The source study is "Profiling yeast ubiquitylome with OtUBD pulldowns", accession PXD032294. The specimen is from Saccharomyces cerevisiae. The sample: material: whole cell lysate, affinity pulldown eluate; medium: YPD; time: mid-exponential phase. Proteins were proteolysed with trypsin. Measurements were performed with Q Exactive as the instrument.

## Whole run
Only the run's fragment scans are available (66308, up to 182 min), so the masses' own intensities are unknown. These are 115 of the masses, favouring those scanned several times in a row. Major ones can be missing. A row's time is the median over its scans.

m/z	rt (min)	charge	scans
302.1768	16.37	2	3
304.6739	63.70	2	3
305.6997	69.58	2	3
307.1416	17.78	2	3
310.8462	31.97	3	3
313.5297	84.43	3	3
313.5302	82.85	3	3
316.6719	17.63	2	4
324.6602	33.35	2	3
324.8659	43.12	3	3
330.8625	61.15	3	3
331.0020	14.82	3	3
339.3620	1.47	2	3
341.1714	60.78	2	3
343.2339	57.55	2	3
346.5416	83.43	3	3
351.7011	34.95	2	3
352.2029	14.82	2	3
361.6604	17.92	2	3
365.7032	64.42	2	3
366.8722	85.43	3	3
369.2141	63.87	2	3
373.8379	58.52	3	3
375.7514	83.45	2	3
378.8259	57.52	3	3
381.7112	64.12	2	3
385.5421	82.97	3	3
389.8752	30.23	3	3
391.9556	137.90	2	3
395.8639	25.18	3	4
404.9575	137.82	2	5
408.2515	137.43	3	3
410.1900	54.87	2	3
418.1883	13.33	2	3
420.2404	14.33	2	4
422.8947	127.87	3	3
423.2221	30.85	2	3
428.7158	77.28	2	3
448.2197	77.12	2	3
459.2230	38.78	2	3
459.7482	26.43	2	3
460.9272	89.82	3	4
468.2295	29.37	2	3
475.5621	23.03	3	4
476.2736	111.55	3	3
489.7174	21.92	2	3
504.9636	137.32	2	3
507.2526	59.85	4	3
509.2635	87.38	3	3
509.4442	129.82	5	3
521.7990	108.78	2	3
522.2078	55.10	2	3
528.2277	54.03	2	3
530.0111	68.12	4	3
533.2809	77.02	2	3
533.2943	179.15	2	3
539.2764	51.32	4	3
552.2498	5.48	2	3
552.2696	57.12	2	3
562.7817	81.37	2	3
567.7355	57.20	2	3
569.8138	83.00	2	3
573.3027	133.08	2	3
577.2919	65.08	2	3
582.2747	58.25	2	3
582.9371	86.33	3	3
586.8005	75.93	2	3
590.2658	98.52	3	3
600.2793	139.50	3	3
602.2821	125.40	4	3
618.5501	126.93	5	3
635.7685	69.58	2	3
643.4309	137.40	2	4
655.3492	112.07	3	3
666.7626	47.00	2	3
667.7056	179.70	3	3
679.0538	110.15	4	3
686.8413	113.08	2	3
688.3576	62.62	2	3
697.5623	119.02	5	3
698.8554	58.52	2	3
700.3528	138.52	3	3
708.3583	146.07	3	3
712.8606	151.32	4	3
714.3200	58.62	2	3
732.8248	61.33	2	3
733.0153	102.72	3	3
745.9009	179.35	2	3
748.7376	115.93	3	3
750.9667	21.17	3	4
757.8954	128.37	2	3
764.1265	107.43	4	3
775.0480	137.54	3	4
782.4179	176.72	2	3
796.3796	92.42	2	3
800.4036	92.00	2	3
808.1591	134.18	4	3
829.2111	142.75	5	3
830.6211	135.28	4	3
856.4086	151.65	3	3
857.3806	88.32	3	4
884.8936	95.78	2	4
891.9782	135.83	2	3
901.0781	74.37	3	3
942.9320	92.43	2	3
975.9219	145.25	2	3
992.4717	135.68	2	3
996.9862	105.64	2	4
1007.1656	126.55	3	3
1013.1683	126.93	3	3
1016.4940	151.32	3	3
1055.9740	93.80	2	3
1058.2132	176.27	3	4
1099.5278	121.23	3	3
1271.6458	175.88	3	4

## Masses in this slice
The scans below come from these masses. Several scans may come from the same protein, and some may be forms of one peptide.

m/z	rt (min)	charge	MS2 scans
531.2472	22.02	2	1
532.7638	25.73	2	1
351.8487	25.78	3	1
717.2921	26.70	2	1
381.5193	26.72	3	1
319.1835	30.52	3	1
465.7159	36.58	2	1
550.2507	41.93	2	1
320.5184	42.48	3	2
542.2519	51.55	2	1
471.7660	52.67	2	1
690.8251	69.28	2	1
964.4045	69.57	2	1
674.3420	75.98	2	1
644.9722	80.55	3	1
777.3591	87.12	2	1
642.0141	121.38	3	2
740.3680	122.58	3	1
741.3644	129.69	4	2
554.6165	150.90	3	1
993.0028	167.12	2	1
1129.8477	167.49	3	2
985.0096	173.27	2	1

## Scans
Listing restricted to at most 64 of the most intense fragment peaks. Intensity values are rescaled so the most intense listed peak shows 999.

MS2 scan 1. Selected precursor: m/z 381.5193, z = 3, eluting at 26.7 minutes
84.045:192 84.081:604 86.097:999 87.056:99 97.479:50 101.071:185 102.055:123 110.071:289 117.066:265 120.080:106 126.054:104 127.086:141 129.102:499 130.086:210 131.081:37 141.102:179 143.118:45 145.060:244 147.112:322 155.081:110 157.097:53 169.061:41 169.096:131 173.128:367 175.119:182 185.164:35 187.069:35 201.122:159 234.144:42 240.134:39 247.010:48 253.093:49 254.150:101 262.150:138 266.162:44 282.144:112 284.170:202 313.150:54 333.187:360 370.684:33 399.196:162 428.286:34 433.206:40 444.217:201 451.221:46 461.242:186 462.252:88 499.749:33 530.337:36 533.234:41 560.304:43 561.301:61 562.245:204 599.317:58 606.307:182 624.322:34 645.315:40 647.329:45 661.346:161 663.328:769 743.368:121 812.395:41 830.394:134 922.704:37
Matches: {"SGPASGSSLDHK": "confident, 99%"}
Protein: Protein APA1 (APA1, P16550)
Peaks accounted for:
immonium L/I: 86.10
immonium K-NH3: 84.08
y1-H2O: 129.10
y1: 147.11
immonium H: 110.07
a2: 117.07
b2: 145.06
y1-NH3: 130.09
y2: 284.17
y3: 399.20
y8: 830.39
y7: 743.37
y5: 599.32
b4: 313.15
y9^2: 451.22
y2-H2O: 266.16
y8-H2O: 812.40
y10^2: 499.75

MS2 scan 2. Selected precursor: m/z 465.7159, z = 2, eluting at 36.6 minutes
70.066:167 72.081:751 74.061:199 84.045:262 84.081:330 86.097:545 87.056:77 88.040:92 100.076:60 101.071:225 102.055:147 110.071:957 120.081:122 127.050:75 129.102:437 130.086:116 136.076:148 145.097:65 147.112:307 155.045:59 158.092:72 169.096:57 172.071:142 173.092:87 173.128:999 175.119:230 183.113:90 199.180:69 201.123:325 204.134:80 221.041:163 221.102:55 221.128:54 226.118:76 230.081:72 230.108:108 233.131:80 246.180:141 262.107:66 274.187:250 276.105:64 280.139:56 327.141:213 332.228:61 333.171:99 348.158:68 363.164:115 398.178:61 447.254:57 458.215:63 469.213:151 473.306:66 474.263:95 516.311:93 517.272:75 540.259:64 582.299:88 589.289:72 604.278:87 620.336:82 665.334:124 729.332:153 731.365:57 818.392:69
Matches: unidentified

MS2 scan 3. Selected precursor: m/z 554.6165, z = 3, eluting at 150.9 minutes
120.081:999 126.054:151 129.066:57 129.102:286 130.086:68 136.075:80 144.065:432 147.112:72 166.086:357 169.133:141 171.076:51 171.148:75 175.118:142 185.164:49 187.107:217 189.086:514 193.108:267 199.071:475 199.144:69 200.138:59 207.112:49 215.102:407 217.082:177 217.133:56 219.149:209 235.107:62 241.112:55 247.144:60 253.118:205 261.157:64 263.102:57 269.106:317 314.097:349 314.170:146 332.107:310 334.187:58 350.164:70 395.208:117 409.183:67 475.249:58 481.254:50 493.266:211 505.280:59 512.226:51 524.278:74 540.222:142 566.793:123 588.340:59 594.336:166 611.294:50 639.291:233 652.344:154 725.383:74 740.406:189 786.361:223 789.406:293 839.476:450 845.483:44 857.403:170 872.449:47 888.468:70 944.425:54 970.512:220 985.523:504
Matches: {"DTDVVFPVHFLMNK": "confident, 99%"}
Protein: Nucleoporin NUP157 (NUP157, P40064)
Peaks accounted for:
immonium F: 120.08
a2: 189.09
y8: 985.52
b2-H2O: 199.07
int DV: 215.10
b3-H2O: 314.10
b3: 332.11
y6: 789.41
y1-H2O: 129.10
int DV-CO: 187.11
y8^2: 493.27
int VF-CO: 219.15
b2: 217.08
int PVHFL: 594.34
y5: 652.34
int DVV: 314.17
y9^2: 566.79
y6^2: 395.21
int VV-CO: 171.15
int PVHFLM: 725.38
y1: 147.11
y7: 888.47
int VV: 199.14
y1-NH3: 130.09
y2: 261.16
int VF: 247.14
y4: 505.28
int PVH: 334.19
b5-H2O: 512.23
int FPVH: 481.25

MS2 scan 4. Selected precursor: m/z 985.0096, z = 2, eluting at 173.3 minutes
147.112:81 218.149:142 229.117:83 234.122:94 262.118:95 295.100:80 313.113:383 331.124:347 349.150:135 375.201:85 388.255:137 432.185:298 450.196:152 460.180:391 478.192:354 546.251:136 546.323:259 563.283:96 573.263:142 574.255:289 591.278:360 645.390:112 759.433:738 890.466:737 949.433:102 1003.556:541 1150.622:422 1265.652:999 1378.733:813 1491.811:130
Matches: {"ESNFLIDFLMGGVSAAVAK": "confident, 99%"}
Protein: ADP,ATP carrier protein 2 (PET9, P18239)
Peaks accounted for:
y13: 1265.65
y14: 1378.73
y9: 759.43
y10: 890.47
y11: 1003.56
y12: 1150.62
b4-H2O: 460.18
b3-H2O: 313.11
b5: 591.28
b4: 478.19
b3: 331.12
y6: 546.32
a4: 450.20
b5-H2O: 573.26
y2: 218.15
y4: 388.26
int SNF: 349.15
y15: 1491.81
y7: 645.39
b8-NH3: 949.43
a5: 563.28
int NF: 262.12
int NF-CO: 234.12
int NFL: 375.20
int ID: 229.12
y1: 147.11

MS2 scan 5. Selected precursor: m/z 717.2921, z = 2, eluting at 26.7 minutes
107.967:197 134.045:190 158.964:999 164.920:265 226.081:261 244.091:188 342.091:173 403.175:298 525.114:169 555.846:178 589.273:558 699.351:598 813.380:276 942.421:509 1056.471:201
Matches: {"IGRENENENEDD": "fairly confident, 90%"}
Protein: Ribonuclease P/MRP protein subunit POP5 (POP5, P28005)
Peaks accounted for:
b6: 699.35
b8: 942.42
b7: 813.38
b9: 1056.47
y1: 134.05

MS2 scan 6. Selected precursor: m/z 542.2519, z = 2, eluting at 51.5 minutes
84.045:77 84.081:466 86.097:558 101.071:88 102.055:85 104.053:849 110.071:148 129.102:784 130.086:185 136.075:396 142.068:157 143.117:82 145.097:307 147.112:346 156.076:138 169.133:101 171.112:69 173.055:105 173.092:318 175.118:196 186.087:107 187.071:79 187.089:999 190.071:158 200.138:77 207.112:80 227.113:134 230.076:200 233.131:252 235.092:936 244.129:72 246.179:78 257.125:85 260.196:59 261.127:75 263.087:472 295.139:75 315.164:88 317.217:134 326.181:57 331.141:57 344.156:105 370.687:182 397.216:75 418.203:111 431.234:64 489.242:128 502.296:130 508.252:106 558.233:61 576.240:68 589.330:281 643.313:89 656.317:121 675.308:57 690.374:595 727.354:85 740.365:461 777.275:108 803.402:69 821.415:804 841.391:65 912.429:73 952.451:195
Matches: {"MMMTSGQAVK": "confident, 99%"}
Protein: ADP,ATP carrier protein 2 (PET9, P18239) (or a close relative)
Peaks accounted for:
a2: 235.09
immonium M: 104.05
y8: 821.42
y1-H2O: 129.10
y7: 690.37
b2: 263.09
immonium K-NH3: 84.08
y1: 147.11
y6: 589.33
y9: 952.45
y1-NH3: 130.09
y3: 317.22
y5: 502.30
int SGQA: 344.16
immonium Q: 101.07
int GQA: 257.13
y2: 246.18
immonium Q-NH3: 84.05
y8-H2O: 803.40

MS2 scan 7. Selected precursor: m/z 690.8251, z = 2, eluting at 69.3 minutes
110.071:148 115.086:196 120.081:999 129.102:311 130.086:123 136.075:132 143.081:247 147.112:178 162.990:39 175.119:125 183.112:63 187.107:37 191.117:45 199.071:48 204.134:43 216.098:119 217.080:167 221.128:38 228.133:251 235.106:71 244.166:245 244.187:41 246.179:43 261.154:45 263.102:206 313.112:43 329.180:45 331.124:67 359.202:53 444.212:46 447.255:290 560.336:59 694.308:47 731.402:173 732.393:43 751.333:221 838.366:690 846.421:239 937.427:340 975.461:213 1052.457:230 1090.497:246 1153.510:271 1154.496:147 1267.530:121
Matches: {"INTDVSGNEFER": "confident, 99%"}
Protein: Nitrogen permease regulator 3 (NPR3, P38742)
Peaks accounted for:
immonium F: 120.08
y7: 838.37
y8: 937.43
y10: 1153.51
b2: 228.13
y9: 1052.46
y6: 751.33
int TD: 217.08
y1: 175.12
y11: 1267.53
int NT: 216.10
int NTD: 331.12
int TD-H2O: 199.07
y5: 694.31
b4: 444.21
b3: 329.18
int NTD-H2O: 313.11
int VS: 187.11

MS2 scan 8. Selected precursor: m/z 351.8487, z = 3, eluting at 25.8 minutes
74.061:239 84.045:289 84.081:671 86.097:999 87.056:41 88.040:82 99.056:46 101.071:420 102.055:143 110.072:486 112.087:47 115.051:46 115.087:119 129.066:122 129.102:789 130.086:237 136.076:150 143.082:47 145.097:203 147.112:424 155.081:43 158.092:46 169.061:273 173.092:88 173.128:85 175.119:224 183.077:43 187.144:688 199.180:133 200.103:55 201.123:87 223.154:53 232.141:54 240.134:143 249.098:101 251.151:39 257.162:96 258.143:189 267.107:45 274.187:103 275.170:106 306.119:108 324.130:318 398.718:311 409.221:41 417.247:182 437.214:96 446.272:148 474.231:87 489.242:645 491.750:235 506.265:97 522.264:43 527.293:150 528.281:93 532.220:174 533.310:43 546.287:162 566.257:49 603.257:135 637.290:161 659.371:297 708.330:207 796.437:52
Matches: {"AGEHLEAAQK": "confident, 99%"}
Protein: Nucleoporin NUP157 (NUP157, P40064)
Peaks accounted for:
immonium L/I: 86.10
y1-H2O: 129.10
immonium K-NH3: 84.08
immonium H: 110.07
y1: 147.11
a2: 101.07
int GEH: 324.13
y7^2: 398.72
y6: 659.37
immonium E-H2O: 84.05
y1^2: 74.06
y1-NH3: 130.09
y9^2: 491.75
b7: 708.33
y2-NH3: 258.14
y4: 417.25
y5: 546.29
b6: 637.29
immonium E: 102.06
b2: 129.07
int AA-CO: 115.09
int GEH-H2O: 306.12
y2: 275.17
int EH-H2O: 249.10
int GEHL: 437.21
y2-H2O: 257.16
y5-H2O: 528.28
int AQ: 200.10
int HL-CO: 223.15
y7: 796.44
int AA: 143.08
int EH: 267.11
int HL: 251.15

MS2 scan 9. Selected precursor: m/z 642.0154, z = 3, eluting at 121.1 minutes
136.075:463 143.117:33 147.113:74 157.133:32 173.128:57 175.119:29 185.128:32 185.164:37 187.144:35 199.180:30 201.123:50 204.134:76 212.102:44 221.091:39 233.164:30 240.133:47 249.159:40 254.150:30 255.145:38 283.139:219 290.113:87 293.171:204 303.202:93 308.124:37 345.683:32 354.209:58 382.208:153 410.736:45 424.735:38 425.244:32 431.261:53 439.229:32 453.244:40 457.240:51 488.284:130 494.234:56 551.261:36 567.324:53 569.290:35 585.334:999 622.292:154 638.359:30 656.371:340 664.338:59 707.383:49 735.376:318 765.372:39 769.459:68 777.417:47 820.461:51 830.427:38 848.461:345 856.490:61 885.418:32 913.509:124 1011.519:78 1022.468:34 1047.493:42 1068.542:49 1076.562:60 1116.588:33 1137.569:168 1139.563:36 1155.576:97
Matches: {"IASRIIDSFAYSSKHTK": "tentative, 45%"}
Protein: GTPase-activating protein NEL1 (NEL1, P38769), if the peptide is right
Peaks accounted for:
immonium Y: 136.08
y10-H2O: 1137.57
y10: 1155.58
y1: 147.11
b7: 769.46
b8: 856.49
y9: 1068.54
b15-NH3^2: 830.43
y10-H2O^2: 569.29
b2: 185.13
a2: 157.13
b3-H2O: 254.15

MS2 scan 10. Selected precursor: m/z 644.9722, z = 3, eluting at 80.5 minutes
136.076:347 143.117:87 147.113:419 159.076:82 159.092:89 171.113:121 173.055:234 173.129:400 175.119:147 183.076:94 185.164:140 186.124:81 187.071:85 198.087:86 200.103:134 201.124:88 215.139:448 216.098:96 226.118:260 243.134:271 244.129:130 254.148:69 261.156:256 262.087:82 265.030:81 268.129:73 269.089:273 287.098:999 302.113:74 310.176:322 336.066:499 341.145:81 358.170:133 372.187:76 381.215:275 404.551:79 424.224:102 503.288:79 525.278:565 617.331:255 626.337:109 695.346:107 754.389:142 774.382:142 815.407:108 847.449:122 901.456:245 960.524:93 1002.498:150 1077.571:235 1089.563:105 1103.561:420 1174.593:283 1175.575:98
Matches: {"DGNVGTGSAATTFHNLENK": "confident, 99%"}
Protein: GID complex subunit 8 (GID8, P40208)
Peaks accounted for:
b3: 287.10
int LE-CO: 215.14
y9: 1103.56
y1: 147.11
y10: 1174.59
b3-H2O: 269.09
int LE: 243.13
y2: 261.16
y5: 617.33
y7: 901.46
b2: 173.06
y8: 1002.50
y6: 754.39
y15^2: 774.38
y2-NH3: 244.13
y16-NH3^2: 815.41
y13^2: 695.35
int GTG: 216.10
int GTG-H2O: 198.09
int GT: 159.08
y4: 503.29
y3-H2O: 372.19

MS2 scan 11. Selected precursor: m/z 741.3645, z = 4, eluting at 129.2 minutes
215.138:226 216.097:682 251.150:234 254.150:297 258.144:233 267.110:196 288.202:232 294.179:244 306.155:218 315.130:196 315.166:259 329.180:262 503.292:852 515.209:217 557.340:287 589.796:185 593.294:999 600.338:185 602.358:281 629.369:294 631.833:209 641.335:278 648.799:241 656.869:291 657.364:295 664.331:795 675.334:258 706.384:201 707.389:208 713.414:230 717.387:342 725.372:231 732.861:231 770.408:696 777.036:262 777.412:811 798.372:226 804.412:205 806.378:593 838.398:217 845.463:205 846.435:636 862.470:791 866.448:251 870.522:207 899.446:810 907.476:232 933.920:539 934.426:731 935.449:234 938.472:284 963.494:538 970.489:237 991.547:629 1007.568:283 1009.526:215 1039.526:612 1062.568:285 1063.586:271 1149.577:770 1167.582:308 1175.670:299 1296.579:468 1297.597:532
Matches: {"LALHELANFSPANEHDDEIEDVSQLR": "fairly confident, 90%"}
Protein: HAT1-interacting factor 1 (HIF1, Q12373)
Peaks accounted for:
y10-H2O^2: 593.29
y4: 503.29
b8: 862.47
y16^2 isotope: 934.43
y7: 846.44
b9-H2O: 991.55
y16^2: 933.92
y6: 717.39
y5: 602.36
int SQL: 329.18
int VSQ: 315.17
y2: 288.20
int ANE: 315.13

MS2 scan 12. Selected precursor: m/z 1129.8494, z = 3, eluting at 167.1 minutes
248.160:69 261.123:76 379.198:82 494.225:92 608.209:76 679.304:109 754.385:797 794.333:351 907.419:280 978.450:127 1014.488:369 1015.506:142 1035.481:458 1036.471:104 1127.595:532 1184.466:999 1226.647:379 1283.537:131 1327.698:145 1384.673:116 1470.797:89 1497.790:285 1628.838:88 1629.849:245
Matches: unknown

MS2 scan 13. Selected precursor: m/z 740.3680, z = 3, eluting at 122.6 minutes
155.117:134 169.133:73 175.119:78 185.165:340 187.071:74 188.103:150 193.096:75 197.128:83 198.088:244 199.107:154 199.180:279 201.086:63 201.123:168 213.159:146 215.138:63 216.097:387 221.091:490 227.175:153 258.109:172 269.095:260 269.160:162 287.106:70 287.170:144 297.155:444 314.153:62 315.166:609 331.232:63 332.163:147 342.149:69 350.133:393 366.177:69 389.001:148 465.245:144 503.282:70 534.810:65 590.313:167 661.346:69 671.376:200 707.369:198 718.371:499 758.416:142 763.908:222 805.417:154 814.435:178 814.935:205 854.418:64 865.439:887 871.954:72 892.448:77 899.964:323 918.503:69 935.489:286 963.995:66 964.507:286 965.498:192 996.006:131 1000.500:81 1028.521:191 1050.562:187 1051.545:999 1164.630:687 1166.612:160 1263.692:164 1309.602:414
Matches: {"YGEAGNTIESELRDVTTHVK": "fairly confident, 90%"}
Protein: Nucleoporin NUP157 (NUP157, P40064)
Peaks accounted for:
b2: 221.09
b3: 350.13
y16^2: 899.96
y17^2: 935.49
y13^2: 763.91
y14^2 isotope: 814.94
y12^2: 707.37
y19^2: 1028.52
y14^2: 814.44
a2: 193.10
y9^2: 534.81

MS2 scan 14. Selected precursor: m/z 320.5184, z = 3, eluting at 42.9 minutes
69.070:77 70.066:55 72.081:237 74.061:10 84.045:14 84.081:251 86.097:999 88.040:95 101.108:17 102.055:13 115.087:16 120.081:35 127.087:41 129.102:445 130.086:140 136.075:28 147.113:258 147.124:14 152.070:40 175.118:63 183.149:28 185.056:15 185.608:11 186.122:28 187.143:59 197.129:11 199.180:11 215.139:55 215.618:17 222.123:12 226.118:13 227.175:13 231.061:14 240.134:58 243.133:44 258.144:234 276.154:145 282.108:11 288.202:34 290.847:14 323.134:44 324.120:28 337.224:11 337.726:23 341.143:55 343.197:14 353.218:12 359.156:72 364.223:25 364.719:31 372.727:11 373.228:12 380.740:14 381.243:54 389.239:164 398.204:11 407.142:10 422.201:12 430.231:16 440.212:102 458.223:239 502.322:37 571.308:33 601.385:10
Matches: {"DDKVIIEK": "confident, 99%"}
Protein: Cell division control protein 42 (CDC42, P19073)
Peaks accounted for:
immonium L/I: 86.10
y1-H2O: 129.10
y1: 147.11
immonium K-NH3: 84.08
b4: 458.22
immonium V: 72.08
y2-H2O: 258.14
y3: 389.24
y2: 276.15
y1-NH3: 130.09
b4-H2O: 440.21
a1: 88.04
b3: 359.16
b3-H2O: 341.14
int IE-CO: 215.14
int IE: 243.13
y4: 502.32
b5: 571.31
immonium K: 101.11
a4: 430.23
b2: 231.06
immonium E-H2O: 84.05
int DKV: 343.20
immonium E: 102.06
int II: 227.18
int II-CO: 199.18
y1^2: 74.06
y5: 601.39

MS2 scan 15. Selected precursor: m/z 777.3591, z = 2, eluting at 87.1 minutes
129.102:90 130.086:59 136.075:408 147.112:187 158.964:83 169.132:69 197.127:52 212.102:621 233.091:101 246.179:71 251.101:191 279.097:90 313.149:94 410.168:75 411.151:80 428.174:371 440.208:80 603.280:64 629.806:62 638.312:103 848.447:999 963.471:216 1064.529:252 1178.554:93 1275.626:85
Matches: {"YDPNTDPVQDYVK": "confident, 99%"}
Protein: Nucleoporin NUP157 (NUP157, P40064)
Peaks accounted for:
y7: 848.45
int PN: 212.10
immonium Y: 136.08
int DPNT: 428.17
y9: 1064.53
y8: 963.47
a2: 251.10
y1: 147.11
y11^2: 638.31
int PNT: 313.15
y10: 1178.55
y1-H2O: 129.10
b2: 279.10
y11: 1275.63
y2: 246.18
int PV-CO: 169.13
y11-NH3^2: 629.81
y1-NH3: 130.09
int PV: 197.13

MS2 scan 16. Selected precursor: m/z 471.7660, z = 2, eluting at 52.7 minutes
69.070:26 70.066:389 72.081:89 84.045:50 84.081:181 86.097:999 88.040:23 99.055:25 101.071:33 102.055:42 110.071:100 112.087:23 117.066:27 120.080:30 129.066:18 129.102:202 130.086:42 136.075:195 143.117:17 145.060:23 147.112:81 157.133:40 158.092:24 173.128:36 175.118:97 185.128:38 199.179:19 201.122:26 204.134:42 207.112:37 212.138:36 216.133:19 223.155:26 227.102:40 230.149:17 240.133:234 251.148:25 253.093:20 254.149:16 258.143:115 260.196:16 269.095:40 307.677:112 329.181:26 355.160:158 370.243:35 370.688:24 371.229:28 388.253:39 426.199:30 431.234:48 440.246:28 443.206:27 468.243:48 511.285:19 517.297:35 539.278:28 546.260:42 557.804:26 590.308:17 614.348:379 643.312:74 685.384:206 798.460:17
Matches: {"GSIAPEQIK": "confident, 99%"}
Protein: Nucleoporin NUP157 (NUP157, P40064)
Peaks accounted for:
immonium L/I: 86.10
immonium P: 70.07
y5: 614.35
b3-H2O: 240.13
y6: 685.38
y1-H2O: 129.10
immonium K-NH3: 84.08
int PEQ: 355.16
b3: 258.14
y5^2: 307.68
y1: 147.11
immonium E-H2O: 84.05
int PEQI: 468.24
immonium E: 102.06
y1-NH3: 130.09
int IA-CO: 157.13
int PE: 227.10
y3: 388.25
int IA: 185.13
int SI-CO: 173.13
y3-H2O: 370.24
y4: 517.30
immonium Q: 101.07
int APEQ: 426.20
y3-NH3: 371.23
a2: 117.07
b4: 329.18
int SI: 201.12
b2: 145.06
a3: 230.15
y7: 798.46
y2: 260.20

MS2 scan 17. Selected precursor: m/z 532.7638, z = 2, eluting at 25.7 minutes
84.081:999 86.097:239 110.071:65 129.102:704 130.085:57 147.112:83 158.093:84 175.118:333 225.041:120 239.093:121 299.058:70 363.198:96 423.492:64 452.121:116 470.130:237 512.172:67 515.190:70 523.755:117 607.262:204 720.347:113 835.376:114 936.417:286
Matches: {"KTDIEDTSR": "confident, 99%"}
Protein: Nitrogen permease regulator 3 (NPR3, P38742)
Peaks accounted for:
immonium K-NH3: 84.08
y1: 175.12
y8: 936.42
immonium L/I: 86.10
y5: 607.26
precursor-H2O^2: 523.76
y7: 835.38
y6: 720.35
y3: 363.20
y1-NH3: 158.09

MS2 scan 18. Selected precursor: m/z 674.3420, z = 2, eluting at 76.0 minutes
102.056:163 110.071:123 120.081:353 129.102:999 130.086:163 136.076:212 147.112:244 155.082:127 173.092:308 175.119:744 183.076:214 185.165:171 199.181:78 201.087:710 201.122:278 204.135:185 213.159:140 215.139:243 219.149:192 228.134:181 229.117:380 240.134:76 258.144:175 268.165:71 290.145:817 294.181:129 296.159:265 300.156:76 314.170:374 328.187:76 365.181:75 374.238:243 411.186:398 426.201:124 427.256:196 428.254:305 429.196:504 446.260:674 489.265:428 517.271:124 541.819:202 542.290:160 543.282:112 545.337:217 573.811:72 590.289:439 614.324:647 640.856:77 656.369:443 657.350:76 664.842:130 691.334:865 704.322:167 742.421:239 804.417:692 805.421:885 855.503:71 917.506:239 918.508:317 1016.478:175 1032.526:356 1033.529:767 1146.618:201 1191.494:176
Matches: {"(-17.03)-QTAFLLSDLDGGK": "tentative, 50%"}
Protein: Probable phospholipase YOR022C, mitochondrial (YOR022C, Q12204), if the peptide is right
Peaks accounted for:
y1-H2O: 129.10
y7: 691.33
y8: 804.42
y5: 489.27
immonium F: 120.08
y1: 147.11
y9: 917.51
y2: 204.14
y1-NH3: 130.09
b6: 657.35

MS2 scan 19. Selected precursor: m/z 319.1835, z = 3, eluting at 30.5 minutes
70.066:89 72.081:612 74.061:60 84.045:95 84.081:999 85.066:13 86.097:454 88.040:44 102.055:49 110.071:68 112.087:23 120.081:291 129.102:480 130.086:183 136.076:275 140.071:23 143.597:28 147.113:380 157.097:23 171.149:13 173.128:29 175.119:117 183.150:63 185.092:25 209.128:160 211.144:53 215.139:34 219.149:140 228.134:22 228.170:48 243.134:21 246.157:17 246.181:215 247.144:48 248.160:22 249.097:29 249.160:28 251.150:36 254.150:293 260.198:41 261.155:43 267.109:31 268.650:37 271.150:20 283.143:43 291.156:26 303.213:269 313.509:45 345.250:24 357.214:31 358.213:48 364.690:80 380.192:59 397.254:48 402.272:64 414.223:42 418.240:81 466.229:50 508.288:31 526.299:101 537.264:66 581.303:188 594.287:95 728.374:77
Matches: {"KVFYDKR": "confident, 99%"}
Protein: Nucleoporin NUP157 (NUP157, P40064)
Peaks accounted for:
immonium K-NH3: 84.08
immonium V: 72.08
immonium F: 120.08
immonium Y: 136.08
y2: 303.21
y4: 581.30
y1: 175.12
y3: 418.24
y5^2: 364.69
y5: 728.37
b2-NH3: 211.14
b3-NH3: 358.21
b2: 228.17
precursor-NH3^3: 313.51
immonium D: 88.04
y6^2: 414.22
y2-NH3^2: 143.60
y4^2: 291.16
immonium R-NH3: 112.09

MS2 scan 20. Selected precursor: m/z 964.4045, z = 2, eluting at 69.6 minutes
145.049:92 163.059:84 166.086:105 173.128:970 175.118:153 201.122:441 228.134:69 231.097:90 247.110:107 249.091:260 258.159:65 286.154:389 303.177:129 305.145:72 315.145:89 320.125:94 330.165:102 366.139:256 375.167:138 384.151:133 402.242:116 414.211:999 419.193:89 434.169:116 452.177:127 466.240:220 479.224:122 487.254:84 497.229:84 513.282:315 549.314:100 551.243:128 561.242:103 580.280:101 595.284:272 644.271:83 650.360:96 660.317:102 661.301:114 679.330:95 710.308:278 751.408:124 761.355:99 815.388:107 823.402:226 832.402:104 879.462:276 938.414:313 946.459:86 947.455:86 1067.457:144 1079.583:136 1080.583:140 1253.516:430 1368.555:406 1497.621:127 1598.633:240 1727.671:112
Matches: {"TVETEDGEEDIDEYQR": "confident, 99%"}
Protein: Cell division control protein 4 (CDC4, P07834)
Peaks accounted for:
a2: 173.13
b2: 201.12
y10: 1253.52
y11: 1368.56
y2-NH3: 286.15
y7: 938.41
y5: 710.31
y4: 595.28
y13: 1598.63
y6: 823.40
y3: 466.24
y1: 175.12
y8: 1067.46
y2: 303.18
y12: 1497.62
y14: 1727.67
b3: 330.17
int ET: 231.10

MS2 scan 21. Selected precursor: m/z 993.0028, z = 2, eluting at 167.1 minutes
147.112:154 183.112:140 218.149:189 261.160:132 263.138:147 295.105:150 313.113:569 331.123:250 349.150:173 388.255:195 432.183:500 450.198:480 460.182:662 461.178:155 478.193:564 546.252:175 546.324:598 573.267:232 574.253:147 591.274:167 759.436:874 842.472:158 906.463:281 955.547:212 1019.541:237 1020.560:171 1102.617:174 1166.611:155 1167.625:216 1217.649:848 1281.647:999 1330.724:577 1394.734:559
Compared with scan 4, this peptide measures about 15.99 Da heavier. The peaks in common include scan 4's b3, b4, b5, y1, y2, y4, y6 and y9. Moved by the same mass: that scan's y10 to 906.46, y11 to 1019.54, y12 to 1166.61, y13 to 1281.65, y14 to 1394.73.
Matches: {"ESNFLIDFLM(+15.99)GGVSAAVAK": "confident, 99%"}
Protein: ADP,ATP carrier protein 2 (PET9, P18239)
Peaks accounted for:
y13: 1281.65
y9: 759.44
y13-CH4SO: 1217.65
b4-H2O: 460.18
y6: 546.32
y14-CH4SO: 1330.72
b3-H2O: 313.11
b4: 478.19
y14: 1394.73
a4: 450.20
y10: 906.46
b3: 331.12
y11: 1019.54
b5-H2O: 573.27
y11-CH4SO: 955.55
y4: 388.26
y2: 218.15
y12-CH4SO: 1102.62
int SNF: 349.15
b5: 591.27
y10-CH4SO: 842.47
y12: 1166.61
y1: 147.11
b5-NH3: 574.25
int FL: 261.16

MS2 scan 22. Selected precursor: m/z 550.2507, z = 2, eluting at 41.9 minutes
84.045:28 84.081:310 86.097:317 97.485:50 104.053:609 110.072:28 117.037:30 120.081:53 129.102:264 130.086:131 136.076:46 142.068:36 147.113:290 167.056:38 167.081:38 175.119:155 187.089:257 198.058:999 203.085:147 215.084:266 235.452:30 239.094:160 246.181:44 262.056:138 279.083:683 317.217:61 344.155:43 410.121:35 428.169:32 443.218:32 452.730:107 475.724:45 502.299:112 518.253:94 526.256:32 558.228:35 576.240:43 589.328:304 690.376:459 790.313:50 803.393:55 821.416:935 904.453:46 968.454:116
Against scan 6, this peptide measures about 16.00 Da heavier. The peaks in common include scan 6's y1, y2, y3, y5, y6, y7 and y8. Shifted by that mass: scan 6's b2 to 279.08, y9 to 968.45.
Matches: {"MM(+15.99)MTSGQAVK": "confident, 98%"}
Protein: ADP,ATP carrier protein 2 (PET9, P18239) (or a close relative)
Peaks accounted for:
y8: 821.42
b2: 279.08
immonium M: 104.05
y7: 690.38
immonium K-NH3: 84.08
y6: 589.33
y1: 147.11
b2-CH4SO: 215.08
y1-H2O: 129.10
y1-NH3: 130.09
y9: 968.45
y5: 502.30
precursor-CH4SO^2: 518.25
y3: 317.22
y9-CH4SO: 904.45
y9-H2O^2: 475.72
y2: 246.18
int SGQA: 344.16
b3: 410.12
immonium Q-NH3: 84.05

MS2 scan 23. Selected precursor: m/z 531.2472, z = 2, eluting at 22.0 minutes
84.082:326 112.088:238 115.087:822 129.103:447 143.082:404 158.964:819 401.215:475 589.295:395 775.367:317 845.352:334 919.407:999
Matches: {"AAGSGESTPER": "fairly confident, 90%"}
Protein: Cell division control protein 4 (CDC4, P07834)
Peaks accounted for:
y9: 919.41
a2: 115.09
y3: 401.22
b2: 143.08
y5: 589.30
y8-NH3: 845.35
y7: 775.37
immonium R-NH3: 112.09

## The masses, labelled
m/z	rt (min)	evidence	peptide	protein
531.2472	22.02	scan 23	AAGSGESTPER	CDC4
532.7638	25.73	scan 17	KTDIEDTSR	NPR3
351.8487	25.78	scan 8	AGEHLEAAQK	NUP157
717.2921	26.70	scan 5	IGRENENENEDD	POP5
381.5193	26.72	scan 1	SGPASGSSLDHK	APA1
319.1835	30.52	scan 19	KVFYDKR	NUP157
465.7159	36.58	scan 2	unknown	-
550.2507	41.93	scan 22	MM(+15.99)MTSGQAVK	PET9 (or a close relative)
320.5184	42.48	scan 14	DDKVIIEK	CDC42
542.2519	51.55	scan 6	MMMTSGQAVK	PET9 (or a close relative)
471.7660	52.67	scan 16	GSIAPEQIK	NUP157
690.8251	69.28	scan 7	INTDVSGNEFER	NPR3
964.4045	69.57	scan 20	TVETEDGEEDIDEYQR	CDC4
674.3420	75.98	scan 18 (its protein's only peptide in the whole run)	(-17.03)-QTAFLLSDLDGGK (uncertain)	YOR022C, if the peptide is right (rests on one peptide)
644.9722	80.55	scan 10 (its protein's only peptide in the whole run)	DGNVGTGSAATTFHNLENK	GID8 (rests on one peptide)
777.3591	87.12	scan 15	YDPNTDPVQDYVK	NUP157
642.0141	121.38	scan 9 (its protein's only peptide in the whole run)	IASRIIDSFAYSSKHTK (only a guess)	NEL1, if the peptide is right (rests on one peptide)
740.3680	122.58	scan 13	YGEAGNTIESELRDVTTHVK	NUP157
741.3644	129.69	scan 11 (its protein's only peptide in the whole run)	LALHELANFSPANEHDDEIEDVSQLR	HIF1 (rests on one peptide)
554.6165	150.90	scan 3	DTDVVFPVHFLMNK	NUP157
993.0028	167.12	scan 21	ESNFLIDFLM(+15.99)GGVSAAVAK	PET9
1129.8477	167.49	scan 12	unknown	-
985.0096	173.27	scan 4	ESNFLIDFLMGGVSAAVAK	PET9

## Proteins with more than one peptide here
- Scans 3, 8, 13, 15, 16 and 19: 6 peptides of Nucleoporin NUP157 (NUP157, P40064). These scans cover residues 62-81, 906-915, 995-1001, 1278-1291, 1359-1367 and 1372-1384 of its 1391 residues.
- Scans 4, 6, 21 and 22: 2 peptides of ADP,ATP carrier protein 2 (PET9, P18239). These scans cover residues 20-38 and 255-264 of its 318 residues. 1 of the peptides could also come from a close relative.
- Scans 7 and 17: 2 peptides of Nitrogen permease regulator 3 (NPR3, P38742). These scans cover residues 132-140 and 510-521 of its 1146 residues.
- Scans 20 and 23: 2 peptides of Cell division control protein 4 (CDC4, P07834). These scans cover residues 50-65 and 68-78 of its 779 residues.